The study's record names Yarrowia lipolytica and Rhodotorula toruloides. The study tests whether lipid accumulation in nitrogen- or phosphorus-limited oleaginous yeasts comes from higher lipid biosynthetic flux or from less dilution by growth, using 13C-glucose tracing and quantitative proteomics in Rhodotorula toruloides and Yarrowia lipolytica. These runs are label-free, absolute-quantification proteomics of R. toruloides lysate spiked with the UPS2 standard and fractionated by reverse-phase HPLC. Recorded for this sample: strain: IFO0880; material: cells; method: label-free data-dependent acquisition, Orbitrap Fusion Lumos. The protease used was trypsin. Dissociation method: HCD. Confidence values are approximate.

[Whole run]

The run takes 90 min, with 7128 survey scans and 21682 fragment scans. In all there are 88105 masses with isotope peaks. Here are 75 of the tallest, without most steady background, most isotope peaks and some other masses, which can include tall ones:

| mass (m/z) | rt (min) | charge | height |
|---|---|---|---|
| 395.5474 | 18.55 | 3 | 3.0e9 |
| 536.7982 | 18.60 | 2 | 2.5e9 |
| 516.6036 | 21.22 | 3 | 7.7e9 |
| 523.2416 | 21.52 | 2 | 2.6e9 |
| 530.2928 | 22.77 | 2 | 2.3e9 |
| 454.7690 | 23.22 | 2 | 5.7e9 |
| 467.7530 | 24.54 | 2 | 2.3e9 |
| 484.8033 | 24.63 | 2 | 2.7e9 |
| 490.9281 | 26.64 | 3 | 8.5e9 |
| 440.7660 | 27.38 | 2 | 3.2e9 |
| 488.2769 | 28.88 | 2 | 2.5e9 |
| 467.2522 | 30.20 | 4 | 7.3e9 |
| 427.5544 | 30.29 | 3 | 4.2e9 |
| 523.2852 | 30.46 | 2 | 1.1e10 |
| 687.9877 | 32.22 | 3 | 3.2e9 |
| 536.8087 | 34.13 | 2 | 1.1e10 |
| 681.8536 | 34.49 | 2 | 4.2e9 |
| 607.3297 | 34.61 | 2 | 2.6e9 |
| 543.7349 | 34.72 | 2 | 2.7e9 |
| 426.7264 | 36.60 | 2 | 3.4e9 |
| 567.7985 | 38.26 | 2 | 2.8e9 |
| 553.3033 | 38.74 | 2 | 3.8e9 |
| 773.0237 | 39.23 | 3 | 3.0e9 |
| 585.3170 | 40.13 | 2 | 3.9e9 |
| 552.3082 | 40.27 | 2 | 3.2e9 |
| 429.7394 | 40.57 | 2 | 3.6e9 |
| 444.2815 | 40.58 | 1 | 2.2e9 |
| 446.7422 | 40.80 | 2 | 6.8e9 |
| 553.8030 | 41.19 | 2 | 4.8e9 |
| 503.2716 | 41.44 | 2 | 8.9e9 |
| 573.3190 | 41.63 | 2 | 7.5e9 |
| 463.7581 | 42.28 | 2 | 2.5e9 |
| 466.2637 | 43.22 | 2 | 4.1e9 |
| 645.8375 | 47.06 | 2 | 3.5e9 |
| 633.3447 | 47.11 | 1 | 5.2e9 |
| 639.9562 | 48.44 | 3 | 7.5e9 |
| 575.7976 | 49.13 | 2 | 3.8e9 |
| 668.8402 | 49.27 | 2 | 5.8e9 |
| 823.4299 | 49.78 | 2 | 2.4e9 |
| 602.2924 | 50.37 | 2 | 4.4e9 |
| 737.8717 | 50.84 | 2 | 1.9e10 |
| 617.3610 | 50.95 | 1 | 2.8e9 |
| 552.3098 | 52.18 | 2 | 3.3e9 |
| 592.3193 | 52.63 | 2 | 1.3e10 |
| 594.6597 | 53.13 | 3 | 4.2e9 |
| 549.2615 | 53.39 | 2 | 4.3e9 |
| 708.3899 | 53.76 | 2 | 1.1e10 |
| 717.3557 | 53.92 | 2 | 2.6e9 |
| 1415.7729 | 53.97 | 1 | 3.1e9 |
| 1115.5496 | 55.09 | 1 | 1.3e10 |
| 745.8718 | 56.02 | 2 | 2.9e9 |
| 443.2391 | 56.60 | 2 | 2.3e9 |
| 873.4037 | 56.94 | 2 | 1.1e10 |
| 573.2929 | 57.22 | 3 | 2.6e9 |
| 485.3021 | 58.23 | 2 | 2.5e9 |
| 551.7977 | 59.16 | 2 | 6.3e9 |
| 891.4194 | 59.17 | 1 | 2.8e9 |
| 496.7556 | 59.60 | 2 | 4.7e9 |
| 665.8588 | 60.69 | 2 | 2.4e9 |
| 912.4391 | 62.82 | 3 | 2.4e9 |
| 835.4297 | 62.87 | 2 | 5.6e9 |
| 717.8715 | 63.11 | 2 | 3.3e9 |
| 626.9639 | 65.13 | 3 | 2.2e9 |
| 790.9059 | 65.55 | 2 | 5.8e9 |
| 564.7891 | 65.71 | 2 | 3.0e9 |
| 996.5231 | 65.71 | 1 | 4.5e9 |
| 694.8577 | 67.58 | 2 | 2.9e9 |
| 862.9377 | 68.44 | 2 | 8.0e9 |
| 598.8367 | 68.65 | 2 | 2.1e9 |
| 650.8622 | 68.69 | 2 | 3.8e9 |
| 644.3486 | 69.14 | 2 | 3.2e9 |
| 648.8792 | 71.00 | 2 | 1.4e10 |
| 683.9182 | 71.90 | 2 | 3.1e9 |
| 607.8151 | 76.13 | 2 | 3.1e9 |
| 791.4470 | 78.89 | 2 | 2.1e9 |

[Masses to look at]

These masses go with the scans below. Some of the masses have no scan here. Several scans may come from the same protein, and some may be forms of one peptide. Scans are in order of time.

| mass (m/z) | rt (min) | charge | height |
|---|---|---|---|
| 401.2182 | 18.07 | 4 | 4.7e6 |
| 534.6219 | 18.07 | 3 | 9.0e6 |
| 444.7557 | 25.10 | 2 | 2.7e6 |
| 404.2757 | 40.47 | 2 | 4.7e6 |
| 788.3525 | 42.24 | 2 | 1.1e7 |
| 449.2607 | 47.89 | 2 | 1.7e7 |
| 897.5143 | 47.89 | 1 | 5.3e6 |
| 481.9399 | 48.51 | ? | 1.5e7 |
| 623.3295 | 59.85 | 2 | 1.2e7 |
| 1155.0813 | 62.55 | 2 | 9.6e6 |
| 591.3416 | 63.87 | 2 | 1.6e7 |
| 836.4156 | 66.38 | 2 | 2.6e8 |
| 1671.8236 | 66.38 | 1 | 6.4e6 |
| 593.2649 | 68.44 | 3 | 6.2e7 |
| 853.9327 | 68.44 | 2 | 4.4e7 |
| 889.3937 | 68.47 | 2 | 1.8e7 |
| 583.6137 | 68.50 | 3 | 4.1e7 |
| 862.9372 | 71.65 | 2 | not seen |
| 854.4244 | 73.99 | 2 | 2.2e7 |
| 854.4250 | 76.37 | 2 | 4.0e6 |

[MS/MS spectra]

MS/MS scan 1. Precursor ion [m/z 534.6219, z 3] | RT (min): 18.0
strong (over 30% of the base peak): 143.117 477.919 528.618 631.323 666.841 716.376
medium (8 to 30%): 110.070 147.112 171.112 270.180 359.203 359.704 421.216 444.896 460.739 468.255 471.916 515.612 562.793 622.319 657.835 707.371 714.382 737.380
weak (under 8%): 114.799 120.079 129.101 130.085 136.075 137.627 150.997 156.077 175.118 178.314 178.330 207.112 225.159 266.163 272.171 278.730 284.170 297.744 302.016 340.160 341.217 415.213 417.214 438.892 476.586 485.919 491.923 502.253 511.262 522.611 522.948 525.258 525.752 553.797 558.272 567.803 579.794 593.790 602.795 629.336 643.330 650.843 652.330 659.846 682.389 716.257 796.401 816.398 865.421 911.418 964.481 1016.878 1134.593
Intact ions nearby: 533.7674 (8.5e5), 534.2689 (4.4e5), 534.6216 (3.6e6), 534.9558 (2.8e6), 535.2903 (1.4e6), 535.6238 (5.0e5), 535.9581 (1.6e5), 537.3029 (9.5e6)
Ion assignments: 110.070 -> immonium H; 129.101 -> y1-H2O; 130.085 -> y1-NH3; 143.117 -> a2; 147.112 -> y1; 171.112 -> b2; 266.163 -> y2-H2O; 270.180 -> b3; 284.170 -> y2; 341.217 -> b4; 444.896 -> y12+++; 460.739 -> b9++; 468.255 -> y4; 477.919 -> y13+++; 502.253 -> b10-H2O++; 511.262 -> b10++; 515.612 -> y14+++; 528.618 -> precursor-H2O+++; 562.793 -> y10++; 567.803 -> b11++; 622.319 -> y11-H2O++; 631.323 -> y11++; 650.843 -> b13-H2O++; 657.835 -> y12-H2O++; 659.846 -> b13++; 666.841 -> y12++; 682.389 -> y6; 707.371 -> y13-H2O++; 716.376 -> y13++; 1134.593 -> b11
Candidates:
1. GLVAHNRGDTLPSHK	0.99
From: Malic enzyme (AAT19DRAFT_12761, A0A2T0ACK8)

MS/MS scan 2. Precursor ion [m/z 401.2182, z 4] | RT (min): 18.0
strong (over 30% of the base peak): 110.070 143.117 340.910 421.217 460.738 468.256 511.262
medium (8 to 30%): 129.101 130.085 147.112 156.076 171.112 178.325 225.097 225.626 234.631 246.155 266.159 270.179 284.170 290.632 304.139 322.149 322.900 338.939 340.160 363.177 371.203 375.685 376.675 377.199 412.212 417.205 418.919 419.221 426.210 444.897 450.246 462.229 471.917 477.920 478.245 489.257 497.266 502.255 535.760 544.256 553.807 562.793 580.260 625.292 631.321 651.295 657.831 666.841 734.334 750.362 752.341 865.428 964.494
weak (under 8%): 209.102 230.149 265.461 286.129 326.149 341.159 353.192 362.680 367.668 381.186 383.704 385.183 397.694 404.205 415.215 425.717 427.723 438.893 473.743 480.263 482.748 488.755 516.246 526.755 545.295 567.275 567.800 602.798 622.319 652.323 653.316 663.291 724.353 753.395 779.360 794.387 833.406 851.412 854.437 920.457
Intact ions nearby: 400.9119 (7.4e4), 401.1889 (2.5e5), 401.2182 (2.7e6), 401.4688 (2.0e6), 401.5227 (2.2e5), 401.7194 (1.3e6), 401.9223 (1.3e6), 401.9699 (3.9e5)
The same neutral mass as scan 1, at another charge and at about the same time. Shared peaks include that scan's y1, y2, y4, y10++, y11++, y12++, y12+++ and y13+++.
Ion assignments: 110.070 -> immonium H; 129.101 -> y1-H2O; 130.085 -> y1-NH3; 143.117 -> a2; 147.112 -> y1; 171.112 -> b2; 209.102 -> int AH; 225.097 -> int SH; 225.626 -> y4-H2O++; 234.631 -> y4++; 266.159 -> y2-H2O; 270.179 -> b3; 284.170 -> y2; 304.139 -> int PSH-H2O; 322.149 -> int PSH; 353.192 -> y3-H2O; 371.203 -> y3; 421.217 -> y11+++; 427.723 -> y8++; 444.897 -> y12+++; 450.246 -> y4-H2O; 460.738 -> b9++; 468.256 -> y4; 477.920 -> y13+++; 502.255 -> b10-H2O++; 511.262 -> b10++; 562.793 -> y10++; 567.800 -> b11++; 622.319 -> y11-H2O++; 631.321 -> y11++; 657.831 -> y12-H2O++; 666.841 -> y12++; 854.437 -> y8; 920.457 -> b9
Candidates:
1. GLVAHNRGDTLPSHK	0.99
From: Malic enzyme (AAT19DRAFT_12761, A0A2T0ACK8)

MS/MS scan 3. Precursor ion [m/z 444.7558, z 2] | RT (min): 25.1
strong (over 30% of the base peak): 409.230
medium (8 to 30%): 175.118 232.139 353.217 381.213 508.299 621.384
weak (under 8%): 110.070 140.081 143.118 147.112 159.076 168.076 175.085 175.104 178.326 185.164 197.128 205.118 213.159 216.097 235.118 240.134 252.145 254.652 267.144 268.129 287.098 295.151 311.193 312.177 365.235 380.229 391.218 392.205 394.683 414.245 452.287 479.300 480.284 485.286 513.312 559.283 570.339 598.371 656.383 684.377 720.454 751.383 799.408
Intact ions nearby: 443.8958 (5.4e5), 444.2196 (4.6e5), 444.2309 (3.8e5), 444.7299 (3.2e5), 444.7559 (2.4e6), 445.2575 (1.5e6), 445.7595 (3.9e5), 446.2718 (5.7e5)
Ion assignments: 110.070 -> immonium H; 175.118 -> y1; 185.164 -> int VL-CO; 197.128 -> int VP; 213.159 -> int VL; 235.118 -> int PH; 240.134 -> a3; 254.652 -> y4++; 268.129 -> b3; 295.151 -> y2-NH3; 311.193 -> y5++; 312.177 -> y2; 353.217 -> a4; 381.213 -> b4; 391.218 -> y3-H2O; 392.205 -> y3-NH3; 409.230 -> y3; 452.287 -> a5; 480.284 -> b5; 508.299 -> y4; 621.384 -> y5; 720.454 -> y6
Candidates:
1. [-17.0265]-QGVLVPHR	0.99
From: 40S ribosomal protein S6 (RHTO0S_20e01816g, A0A061BFS2)
Another precursor seems to contribute: RGISVGGGDA [z=2] - 414.245 -> b4; 513.312 -> b5; 570.339 -> b6; 684.377 -> b8; 799.408 -> b9

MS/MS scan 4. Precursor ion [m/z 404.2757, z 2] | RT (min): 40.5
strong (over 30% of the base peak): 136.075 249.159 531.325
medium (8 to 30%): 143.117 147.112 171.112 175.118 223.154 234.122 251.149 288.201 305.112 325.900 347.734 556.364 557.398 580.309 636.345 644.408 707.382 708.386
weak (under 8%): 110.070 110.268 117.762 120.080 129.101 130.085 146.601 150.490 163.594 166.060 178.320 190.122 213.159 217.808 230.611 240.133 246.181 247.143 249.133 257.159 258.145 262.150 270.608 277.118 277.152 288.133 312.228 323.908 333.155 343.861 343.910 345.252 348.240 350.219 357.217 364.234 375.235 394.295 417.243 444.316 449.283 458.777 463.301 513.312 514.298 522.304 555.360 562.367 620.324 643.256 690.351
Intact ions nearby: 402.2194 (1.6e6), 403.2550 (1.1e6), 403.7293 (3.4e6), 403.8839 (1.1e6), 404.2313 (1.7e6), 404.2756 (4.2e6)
Ion assignments: 110.070 -> immonium H; 129.101 -> y1-H2O; 130.085 -> y1-NH3; 147.112 -> y1; 223.154 -> a2; 246.181 -> y2; 251.149 -> b2; 345.252 -> y3; 347.734 -> y6++; 364.234 -> b3; 444.316 -> y4; 463.301 -> b4; 557.398 -> y5; 562.367 -> b5
Candidates:
1. LHLVVVK	0.99
From: 40S ribosomal protein S6 (RHTO0S_20e01816g, A0A061BFS2)

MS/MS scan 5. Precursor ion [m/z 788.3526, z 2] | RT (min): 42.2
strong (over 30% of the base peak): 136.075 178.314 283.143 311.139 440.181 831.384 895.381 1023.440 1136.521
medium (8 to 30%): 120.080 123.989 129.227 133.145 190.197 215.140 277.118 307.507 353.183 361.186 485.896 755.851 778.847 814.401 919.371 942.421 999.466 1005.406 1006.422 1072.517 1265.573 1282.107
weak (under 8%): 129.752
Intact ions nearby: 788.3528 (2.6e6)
Ion assignments: 120.080 -> immonium F; 136.075 -> immonium Y; 277.118 -> int FE; 283.143 -> a2; 311.139 -> b2; 440.181 -> b3; 831.384 -> y8-CH4SO; 895.381 -> y8; 1006.422 -> y9-NH3; 1023.440 -> y9; 1136.521 -> y10; 1265.573 -> y11
Candidates:
1. YFELQGM[+15.9949]SEQEAK	0.90
From: Malic enzyme (AAT19DRAFT_12761, A0A2T0ACK8)

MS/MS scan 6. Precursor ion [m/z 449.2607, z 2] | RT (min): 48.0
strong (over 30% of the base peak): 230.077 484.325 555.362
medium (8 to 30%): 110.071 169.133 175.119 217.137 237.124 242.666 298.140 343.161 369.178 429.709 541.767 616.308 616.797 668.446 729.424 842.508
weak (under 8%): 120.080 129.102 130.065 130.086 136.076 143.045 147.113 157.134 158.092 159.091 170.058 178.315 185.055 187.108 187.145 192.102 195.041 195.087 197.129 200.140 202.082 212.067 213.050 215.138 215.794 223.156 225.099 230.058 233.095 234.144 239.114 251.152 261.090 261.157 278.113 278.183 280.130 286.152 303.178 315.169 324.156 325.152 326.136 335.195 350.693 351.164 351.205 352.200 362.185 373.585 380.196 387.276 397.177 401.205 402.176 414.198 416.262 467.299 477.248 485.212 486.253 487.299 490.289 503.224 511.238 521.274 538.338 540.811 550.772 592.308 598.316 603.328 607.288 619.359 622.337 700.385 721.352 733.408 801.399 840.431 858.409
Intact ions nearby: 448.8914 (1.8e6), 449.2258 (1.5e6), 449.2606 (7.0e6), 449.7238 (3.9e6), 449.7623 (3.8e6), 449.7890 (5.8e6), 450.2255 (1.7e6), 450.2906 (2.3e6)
Ion assignments: 158.092 -> y1-NH3; 175.119 -> y1; 202.082 -> a2; 212.067 -> b2-H2O; 213.050 -> b2-NH3; 230.077 -> b2; 242.666 -> y4++; 278.183 -> y5++; 315.169 -> a3; 325.152 -> b3-H2O; 326.136 -> b3-NH3; 343.161 -> b3; 387.276 -> y3; 397.177 -> b4-NH3; 414.198 -> b4; 467.299 -> y4-NH3; 484.325 -> y4; 538.338 -> y5-NH3; 555.362 -> y5; 668.446 -> y6
Candidates:
1. DNLAPLVR	0.85
2. another sequence or form	0.15
From: Dolichol-phosphate mannosyltransferase subunit 1 (FGENESH: predicted gene_3.650, A0A0K3CBU1)
Another precursor seems to contribute: LMELHEAWTSK [z=3] - 147.113 -> y1; 234.144 -> y2; 335.195 -> y3; 521.274 -> y4; 592.308 -> y5; 721.352 -> y6; 858.409 -> y7

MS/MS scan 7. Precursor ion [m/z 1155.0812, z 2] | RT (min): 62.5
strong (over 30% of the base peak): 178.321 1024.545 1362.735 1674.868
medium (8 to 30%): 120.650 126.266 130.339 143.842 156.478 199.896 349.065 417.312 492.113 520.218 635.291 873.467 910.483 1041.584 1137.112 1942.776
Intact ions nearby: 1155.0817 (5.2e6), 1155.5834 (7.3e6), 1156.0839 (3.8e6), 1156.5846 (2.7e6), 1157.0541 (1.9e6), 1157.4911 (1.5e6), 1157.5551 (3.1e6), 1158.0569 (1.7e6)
Ion assignments: 635.291 -> b6; 873.467 -> y18++; 910.483 -> y9; 1024.545 -> y11; 1362.735 -> y14; 1674.868 -> y17
Candidates:
1. MPSTFAPSQPLQGGPSPSQLGPK	0.60
2. another sequence or form	0.40
From: Malic enzyme (AAT19DRAFT_12761, A0A2T0ACK8), if the peptide is right

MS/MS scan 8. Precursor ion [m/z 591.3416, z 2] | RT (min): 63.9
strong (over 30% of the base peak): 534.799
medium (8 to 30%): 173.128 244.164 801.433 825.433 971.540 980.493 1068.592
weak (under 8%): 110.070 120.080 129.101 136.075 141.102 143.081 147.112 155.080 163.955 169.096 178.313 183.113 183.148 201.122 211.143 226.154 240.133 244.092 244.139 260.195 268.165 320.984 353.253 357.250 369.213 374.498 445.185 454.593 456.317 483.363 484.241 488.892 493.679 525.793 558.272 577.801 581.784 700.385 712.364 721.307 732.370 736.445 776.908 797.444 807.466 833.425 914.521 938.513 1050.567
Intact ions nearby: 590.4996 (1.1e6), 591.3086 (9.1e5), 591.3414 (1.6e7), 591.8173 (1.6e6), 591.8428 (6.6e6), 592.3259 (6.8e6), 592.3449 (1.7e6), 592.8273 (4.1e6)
Ion assignments: 129.101 -> y1-H2O; 147.112 -> y1; 155.080 -> int PG; 183.148 -> a2; 211.143 -> b2; 226.154 -> y2-H2O; 244.164 -> y2; 268.165 -> b3; 357.250 -> y3; 369.213 -> int PGLT; 456.317 -> y4; 484.241 -> int PGLTD; 525.793 -> y10-H2O++; 534.799 -> y10++; 700.385 -> y6; 797.444 -> a8; 801.433 -> y7; 825.433 -> b8; 914.521 -> y8; 938.513 -> b9; 971.540 -> y9; 1068.592 -> y10
Candidates:
1. IPGLTDEVLPK	0.99
From: 40S ribosomal protein S6 (RHTO0S_20e01816g, A0A061BFS2)

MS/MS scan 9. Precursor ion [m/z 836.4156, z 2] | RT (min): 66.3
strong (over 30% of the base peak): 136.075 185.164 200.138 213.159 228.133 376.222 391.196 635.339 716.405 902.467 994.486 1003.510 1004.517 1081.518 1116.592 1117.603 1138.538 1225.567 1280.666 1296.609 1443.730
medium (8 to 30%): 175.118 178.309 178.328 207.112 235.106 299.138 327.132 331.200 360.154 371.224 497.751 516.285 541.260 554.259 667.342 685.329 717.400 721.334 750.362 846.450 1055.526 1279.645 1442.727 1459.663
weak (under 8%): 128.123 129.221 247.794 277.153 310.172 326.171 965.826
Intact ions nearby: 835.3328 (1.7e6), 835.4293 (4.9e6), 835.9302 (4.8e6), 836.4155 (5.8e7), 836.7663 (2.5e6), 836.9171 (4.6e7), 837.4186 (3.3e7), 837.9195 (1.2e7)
Ion assignments: 136.075 -> immonium Y; 185.164 -> a2; 207.112 -> int YA-CO; 213.159 -> b2; 235.106 -> int YA; 277.153 -> int LY; 310.172 -> y2; 326.171 -> int PVE; 360.154 -> int PFD; 376.222 -> b3; 497.751 -> y8++; 516.285 -> b5-H2O; 541.260 -> y9++; 635.339 -> y5; 721.334 -> y13-H2O++; 750.362 -> y6; 994.486 -> y8; 1081.518 -> y9; 1138.538 -> y10; 1225.567 -> y11; 1296.609 -> y12; 1459.663 -> y13
Candidates:
1. VLYASGSPFDPVEYK	0.99
From: Malic enzyme (AAT19DRAFT_12761, A0A2T0ACK8)
Another precursor seems to contribute: NIYYLTGESLNQVR [z=2] - 175.118 -> y1; 228.133 -> b2; 391.196 -> b3; 554.259 -> b4; 667.342 -> b5; 716.405 -> y6; 902.467 -> y8; 1003.510 -> y9; 1116.592 -> y10; 1442.727 -> y12

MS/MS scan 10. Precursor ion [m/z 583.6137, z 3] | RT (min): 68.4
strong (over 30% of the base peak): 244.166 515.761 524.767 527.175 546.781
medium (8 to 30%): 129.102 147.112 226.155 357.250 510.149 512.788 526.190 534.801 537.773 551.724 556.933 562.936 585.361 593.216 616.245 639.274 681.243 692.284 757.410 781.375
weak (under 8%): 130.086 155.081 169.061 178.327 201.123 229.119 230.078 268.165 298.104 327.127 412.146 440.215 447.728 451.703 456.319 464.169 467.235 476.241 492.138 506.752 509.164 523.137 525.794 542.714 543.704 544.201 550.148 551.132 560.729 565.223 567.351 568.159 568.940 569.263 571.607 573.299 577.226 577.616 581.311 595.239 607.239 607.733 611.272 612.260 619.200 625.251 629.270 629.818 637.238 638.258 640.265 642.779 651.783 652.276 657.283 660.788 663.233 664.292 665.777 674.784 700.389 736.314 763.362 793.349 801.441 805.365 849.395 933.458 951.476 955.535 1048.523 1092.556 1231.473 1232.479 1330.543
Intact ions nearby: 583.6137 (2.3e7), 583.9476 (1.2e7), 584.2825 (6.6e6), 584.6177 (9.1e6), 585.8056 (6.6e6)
Relative to scan 8, this peptide measures about 567.15 Da heavier. The peaks in common include scan 8's y1, y2, y3, y4, y6, y7 and y10++.
Ion assignments: 129.102 -> y1-H2O; 130.086 -> y1-NH3; 147.112 -> y1; 169.061 -> b2-NH3; 226.155 -> y2-H2O; 244.166 -> y2; 268.165 -> int IPG; 298.104 -> b3-NH3; 357.250 -> y3; 412.146 -> b4-NH3; 456.319 -> y4; 464.169 -> int ND[+23.9581]IP; 525.794 -> y10-H2O++; 534.801 -> y10++; 550.148 -> b5-H2O; 551.132 -> b5-NH3; 567.351 -> y5-H2O; 568.159 -> b5; 577.616 -> precursor-H2O+++; 585.361 -> y5; 663.233 -> b6-H2O; 681.243 -> b6; 700.389 -> y6; 801.441 -> y7
Candidates:
1. QGENDIPGLTDEVLPK with an aluminium ion in place of three protons (+23.958 Da) (unlocalised)	0.90
From: 40S ribosomal protein S6 (RHTO0S_20e01816g, A0A061BFS2)

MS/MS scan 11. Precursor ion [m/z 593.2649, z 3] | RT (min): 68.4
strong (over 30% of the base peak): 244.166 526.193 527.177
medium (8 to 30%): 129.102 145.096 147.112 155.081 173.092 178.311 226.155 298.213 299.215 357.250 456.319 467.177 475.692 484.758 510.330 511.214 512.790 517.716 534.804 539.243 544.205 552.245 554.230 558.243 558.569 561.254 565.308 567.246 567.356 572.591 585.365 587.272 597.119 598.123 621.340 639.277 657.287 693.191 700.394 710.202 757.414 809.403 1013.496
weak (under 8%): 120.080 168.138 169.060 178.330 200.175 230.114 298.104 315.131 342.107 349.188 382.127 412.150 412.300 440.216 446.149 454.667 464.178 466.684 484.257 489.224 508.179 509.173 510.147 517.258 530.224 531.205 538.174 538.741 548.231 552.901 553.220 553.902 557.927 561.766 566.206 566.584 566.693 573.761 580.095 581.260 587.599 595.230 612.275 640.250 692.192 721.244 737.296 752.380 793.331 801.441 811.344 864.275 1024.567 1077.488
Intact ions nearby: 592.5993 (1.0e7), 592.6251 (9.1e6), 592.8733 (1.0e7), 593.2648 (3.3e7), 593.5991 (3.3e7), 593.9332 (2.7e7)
Compared with scan 10, the neutral mass is about 28.95 Da heavier. Recurring here: scan 10's y1, y2, y3, y4, y5, y6, y7 and y10++. Moved by the same mass: that scan's b5 to 597.119, b6 to 710.202.
Ion assignments: 129.102 -> y1-H2O; 147.112 -> y1; 169.060 -> b2-NH3; 226.155 -> y2-H2O; 244.166 -> y2; 298.104 -> b3-NH3; 315.131 -> b3; 357.250 -> y3; 412.150 -> b4-NH3; 456.319 -> y4; 534.804 -> y10++; 567.356 -> y5-H2O; 580.095 -> b5-NH3; 585.365 -> y5; 587.272 -> precursor-H2O+++; 587.599 -> precursor-NH3+++; 597.119 -> b5; 692.192 -> b6-H2O; 700.394 -> y6; 710.202 -> b6; 801.441 -> y7; 864.275 -> b8
Candidates:
1. QGENDIPGLTDEVLPK with an iron(III) ion in place of three protons (+52.911 Da) (unlocalised)	0.90
From: 40S ribosomal protein S6 (RHTO0S_20e01816g, A0A061BFS2)

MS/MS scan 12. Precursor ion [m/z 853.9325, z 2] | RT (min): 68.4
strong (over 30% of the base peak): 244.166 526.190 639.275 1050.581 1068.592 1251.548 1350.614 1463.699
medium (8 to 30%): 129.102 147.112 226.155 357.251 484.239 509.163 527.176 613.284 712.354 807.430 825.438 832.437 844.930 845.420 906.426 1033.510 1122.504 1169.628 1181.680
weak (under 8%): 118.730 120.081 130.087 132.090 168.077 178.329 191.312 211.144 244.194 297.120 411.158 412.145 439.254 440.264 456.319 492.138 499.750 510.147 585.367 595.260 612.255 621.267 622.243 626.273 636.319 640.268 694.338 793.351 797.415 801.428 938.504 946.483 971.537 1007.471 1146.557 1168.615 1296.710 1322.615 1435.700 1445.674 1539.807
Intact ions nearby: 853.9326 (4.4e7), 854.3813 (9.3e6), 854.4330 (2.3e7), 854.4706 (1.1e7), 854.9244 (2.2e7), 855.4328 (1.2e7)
Compared with scan 10, the neutral mass is about 41.97 Da lighter. Recurring here: that scan's y1, y2, y3, y4, y5 and y7. Moved by the same mass: scan 10's b5 to 526.190, b6 to 639.275.
Ion assignments: 129.102 -> y1-H2O; 130.087 -> y1-NH3; 147.112 -> y1; 168.077 -> b2-H2O; 211.144 -> int IP; 226.155 -> y2-H2O; 244.166 -> y2; 297.120 -> b3-H2O; 357.251 -> y3; 411.158 -> b4-H2O; 412.145 -> b4-NH3; 439.254 -> int EVLP; 456.319 -> y4; 484.239 -> int PGLTD; 509.163 -> b5-NH3; 526.190 -> b5; 585.367 -> y5; 613.284 -> int PGLTDE; 621.267 -> b6-H2O; 622.243 -> b6-NH3; 639.275 -> b6; 793.351 -> b8; 801.428 -> y7; 844.930 -> precursor-H2O++; 845.420 -> precursor-NH3++; 906.426 -> b9; 971.537 -> y9; 1007.471 -> b10; 1050.581 -> y10-H2O; 1068.592 -> y10; 1122.504 -> b11; 1181.680 -> y11; 1251.548 -> b12; 1322.615 -> a13; 1350.614 -> b13; 1435.700 -> a14; 1445.674 -> b14-H2O; 1463.699 -> b14
Candidates:
1. QGEND[-18.0106]IPGLTDEVLPK	0.55
2. QGE[-18.0106]NDIPGLTDEVLPK	0.35
3. another sequence or form	0.10
The fragments leave the site open.
From: 40S ribosomal protein S6 (RHTO0S_20e01816g, A0A061BFS2)

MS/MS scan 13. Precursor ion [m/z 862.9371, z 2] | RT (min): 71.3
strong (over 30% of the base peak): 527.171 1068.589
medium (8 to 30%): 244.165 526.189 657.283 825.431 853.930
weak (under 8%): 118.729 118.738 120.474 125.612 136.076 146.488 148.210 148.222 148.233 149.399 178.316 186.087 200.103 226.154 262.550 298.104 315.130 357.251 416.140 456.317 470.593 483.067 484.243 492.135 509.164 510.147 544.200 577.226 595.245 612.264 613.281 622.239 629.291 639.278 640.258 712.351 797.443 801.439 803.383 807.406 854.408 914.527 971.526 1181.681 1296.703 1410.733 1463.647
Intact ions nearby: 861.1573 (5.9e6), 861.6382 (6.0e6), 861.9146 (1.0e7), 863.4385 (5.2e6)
Relative to scan 10, the neutral mass is about 23.96 Da lighter. Shared peaks include scan 10's y2, y3, y4 and y7. Moved by the same mass: scan 10's b5 to 544.200, b6 to 657.283.
Ion assignments: 186.087 -> b2; 226.154 -> y2-H2O; 244.165 -> y2; 298.104 -> b3-NH3; 315.130 -> b3; 357.251 -> y3; 416.140 -> int GEND; 456.317 -> y4; 484.243 -> int PGLTD; 526.189 -> b5-H2O; 527.171 -> b5-NH3; 544.200 -> b5; 613.281 -> int PGLTDE; 629.291 -> a6; 639.278 -> b6-H2O; 640.258 -> b6-NH3; 657.283 -> b6; 801.439 -> y7; 853.930 -> precursor-H2O++; 914.527 -> y8; 971.526 -> y9; 1068.589 -> y10; 1181.681 -> y11; 1296.703 -> y12; 1410.733 -> y13
Candidates:
1. QGENDIPGLTDEVLPK	0.99
From: 40S ribosomal protein S6 (RHTO0S_20e01816g, A0A061BFS2)

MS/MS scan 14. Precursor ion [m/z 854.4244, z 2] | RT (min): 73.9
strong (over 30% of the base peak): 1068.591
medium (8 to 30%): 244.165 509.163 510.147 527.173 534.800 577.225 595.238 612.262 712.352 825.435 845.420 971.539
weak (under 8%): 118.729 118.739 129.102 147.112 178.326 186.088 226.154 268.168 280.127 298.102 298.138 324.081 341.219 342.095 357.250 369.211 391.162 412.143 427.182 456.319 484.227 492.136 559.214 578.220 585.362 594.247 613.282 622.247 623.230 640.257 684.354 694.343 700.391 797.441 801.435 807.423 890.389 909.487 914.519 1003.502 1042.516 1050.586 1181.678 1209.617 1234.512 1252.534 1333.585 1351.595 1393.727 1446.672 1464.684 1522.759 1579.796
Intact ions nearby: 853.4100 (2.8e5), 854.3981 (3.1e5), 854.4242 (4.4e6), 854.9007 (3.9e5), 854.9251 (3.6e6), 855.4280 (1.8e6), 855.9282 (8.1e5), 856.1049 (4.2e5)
Compared with scan 13, the neutral mass is about 17.03 Da lighter. The peaks in common include scan 13's y2, y3, y4, y7, y8, y9, y10 and y11. Moved by the same mass: that scan's b3 to 298.102, b5 to 527.173, b6 to 640.257.
Ion assignments: 129.102 -> y1-H2O; 147.112 -> y1; 226.154 -> y2-H2O; 244.165 -> y2; 298.102 -> b3; 357.250 -> y3; 369.211 -> int PGLT; 412.143 -> b4; 456.319 -> y4; 509.163 -> b5-H2O; 510.147 -> b5-NH3; 527.173 -> b5; 534.800 -> y10++; 585.362 -> y5; 612.262 -> a6; 613.282 -> int PGLTDE; 622.247 -> b6-H2O; 623.230 -> b6-NH3; 640.257 -> b6; 700.391 -> y6; 801.435 -> y7; 845.420 -> precursor-H2O++; 890.389 -> b9-NH3; 914.519 -> y8; 971.539 -> y9; 1050.586 -> y10-H2O; 1068.591 -> y10; 1181.678 -> y11; 1234.512 -> b12-H2O; 1252.534 -> b12; 1333.585 -> b13-H2O; 1351.595 -> b13; 1393.727 -> y13-NH3; 1446.672 -> b14-H2O; 1464.684 -> b14; 1522.759 -> y14-NH3; 1579.796 -> y15-NH3
Candidates:
1. [-17.0265]-QGENDIPGLTDEVLPK	0.99
From: 40S ribosomal protein S6 (RHTO0S_20e01816g, A0A061BFS2)

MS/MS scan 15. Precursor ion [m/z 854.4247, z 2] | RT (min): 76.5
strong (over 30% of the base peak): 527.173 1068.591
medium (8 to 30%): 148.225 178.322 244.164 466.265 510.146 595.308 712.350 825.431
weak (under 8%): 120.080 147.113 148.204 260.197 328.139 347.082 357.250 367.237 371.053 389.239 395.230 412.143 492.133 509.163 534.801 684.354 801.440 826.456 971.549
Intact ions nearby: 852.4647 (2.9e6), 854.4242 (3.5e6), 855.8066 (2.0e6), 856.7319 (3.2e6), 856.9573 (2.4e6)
The same precursor as scan 14, but 3 min later. The peaks in common include that scan's b5, y1, y2, y3, y7, y9, y10 and y10++.
Ion assignments: 147.113 -> y1; 244.164 -> y2; 357.250 -> y3; 412.143 -> b4; 509.163 -> b5-H2O; 510.146 -> b5-NH3; 527.173 -> b5; 534.801 -> y10++; 801.440 -> y7; 971.549 -> y9; 1068.591 -> y10
Candidates:
1. [-17.0265]-QGENDIPGLTDEVLPK	0.99
From: 40S ribosomal protein S6 (RHTO0S_20e01816g, A0A061BFS2)

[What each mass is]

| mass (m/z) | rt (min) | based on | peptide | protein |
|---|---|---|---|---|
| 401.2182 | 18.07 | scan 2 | GLVAHNRGDTLPSHK | Malic enzyme (A0A2T0ACK8) |
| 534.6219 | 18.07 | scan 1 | GLVAHNRGDTLPSHK | Malic enzyme (A0A2T0ACK8) |
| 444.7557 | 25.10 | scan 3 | [-17.0265]-QGVLVPHR | 40S ribosomal protein S6 (A0A061BFS2) |
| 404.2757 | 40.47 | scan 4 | LHLVVVK | 40S ribosomal protein S6 (A0A061BFS2) |
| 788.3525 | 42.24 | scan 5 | YFELQGM[+15.9949]SEQEAK | Malic enzyme (A0A2T0ACK8) |
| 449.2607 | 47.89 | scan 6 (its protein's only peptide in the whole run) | DNLAPLVR | Dolichol-phosphate mannosyltransferase subunit 1 (A0A0K3CBU1) (rests on one peptide) |
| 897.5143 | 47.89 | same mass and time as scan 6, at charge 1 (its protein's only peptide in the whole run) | DNLAPLVR | Dolichol-phosphate mannosyltransferase subunit 1 (A0A0K3CBU1) (rests on one peptide) |
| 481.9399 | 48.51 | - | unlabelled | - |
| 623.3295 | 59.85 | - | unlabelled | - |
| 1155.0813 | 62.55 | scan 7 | MPSTFAPSQPLQGGPSPSQLGPK (uncertain) | Malic enzyme (A0A2T0ACK8), if the peptide is right |
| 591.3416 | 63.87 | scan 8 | IPGLTDEVLPK | 40S ribosomal protein S6 (A0A061BFS2) |
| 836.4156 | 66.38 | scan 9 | VLYASGSPFDPVEYK | Malic enzyme (A0A2T0ACK8) |
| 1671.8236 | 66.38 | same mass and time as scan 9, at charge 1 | VLYASGSPFDPVEYK | Malic enzyme (A0A2T0ACK8) |
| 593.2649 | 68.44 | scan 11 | QGENDIPGLTDEVLPK plus an iron(III) ion in place of three protons (+52.911 Da), site not determined | 40S ribosomal protein S6 (A0A061BFS2) |
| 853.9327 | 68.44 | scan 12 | QGEND[-18.0106]IPGLTDEVLPK (site uncertain) | 40S ribosomal protein S6 (A0A061BFS2) |
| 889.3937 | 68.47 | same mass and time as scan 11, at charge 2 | QGENDIPGLTDEVLPK, carrying an iron(III) ion in place of three protons (+52.911 Da) at an undetermined site | 40S ribosomal protein S6 (A0A061BFS2) |
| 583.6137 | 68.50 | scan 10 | QGENDIPGLTDEVLPK with an aluminium ion in place of three protons (+23.958 Da) (unlocalised) | 40S ribosomal protein S6 (A0A061BFS2) |
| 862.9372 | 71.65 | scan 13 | QGENDIPGLTDEVLPK | 40S ribosomal protein S6 (A0A061BFS2) |
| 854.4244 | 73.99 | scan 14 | [-17.0265]-QGENDIPGLTDEVLPK | 40S ribosomal protein S6 (A0A061BFS2) |
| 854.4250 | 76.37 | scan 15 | [-17.0265]-QGENDIPGLTDEVLPK | 40S ribosomal protein S6 (A0A061BFS2) |

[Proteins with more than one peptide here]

- Scans 1, 2, 5 and 9: 3 peptides of Malic enzyme (AAT19DRAFT_12761, A0A2T0ACK8). These scans cover residues 319-331, 341-355 and 435-449 of its 566 residues. Scan 7 may belong here too.
- Scans 3, 4, 8, 10, 11, 12, 13, 14 and 15: 4 peptides of 40S ribosomal protein S6 (RHTO0S_20e01816g, A0A061BFS2). These scans cover residues 65-72 and 109-131 of its 238 residues.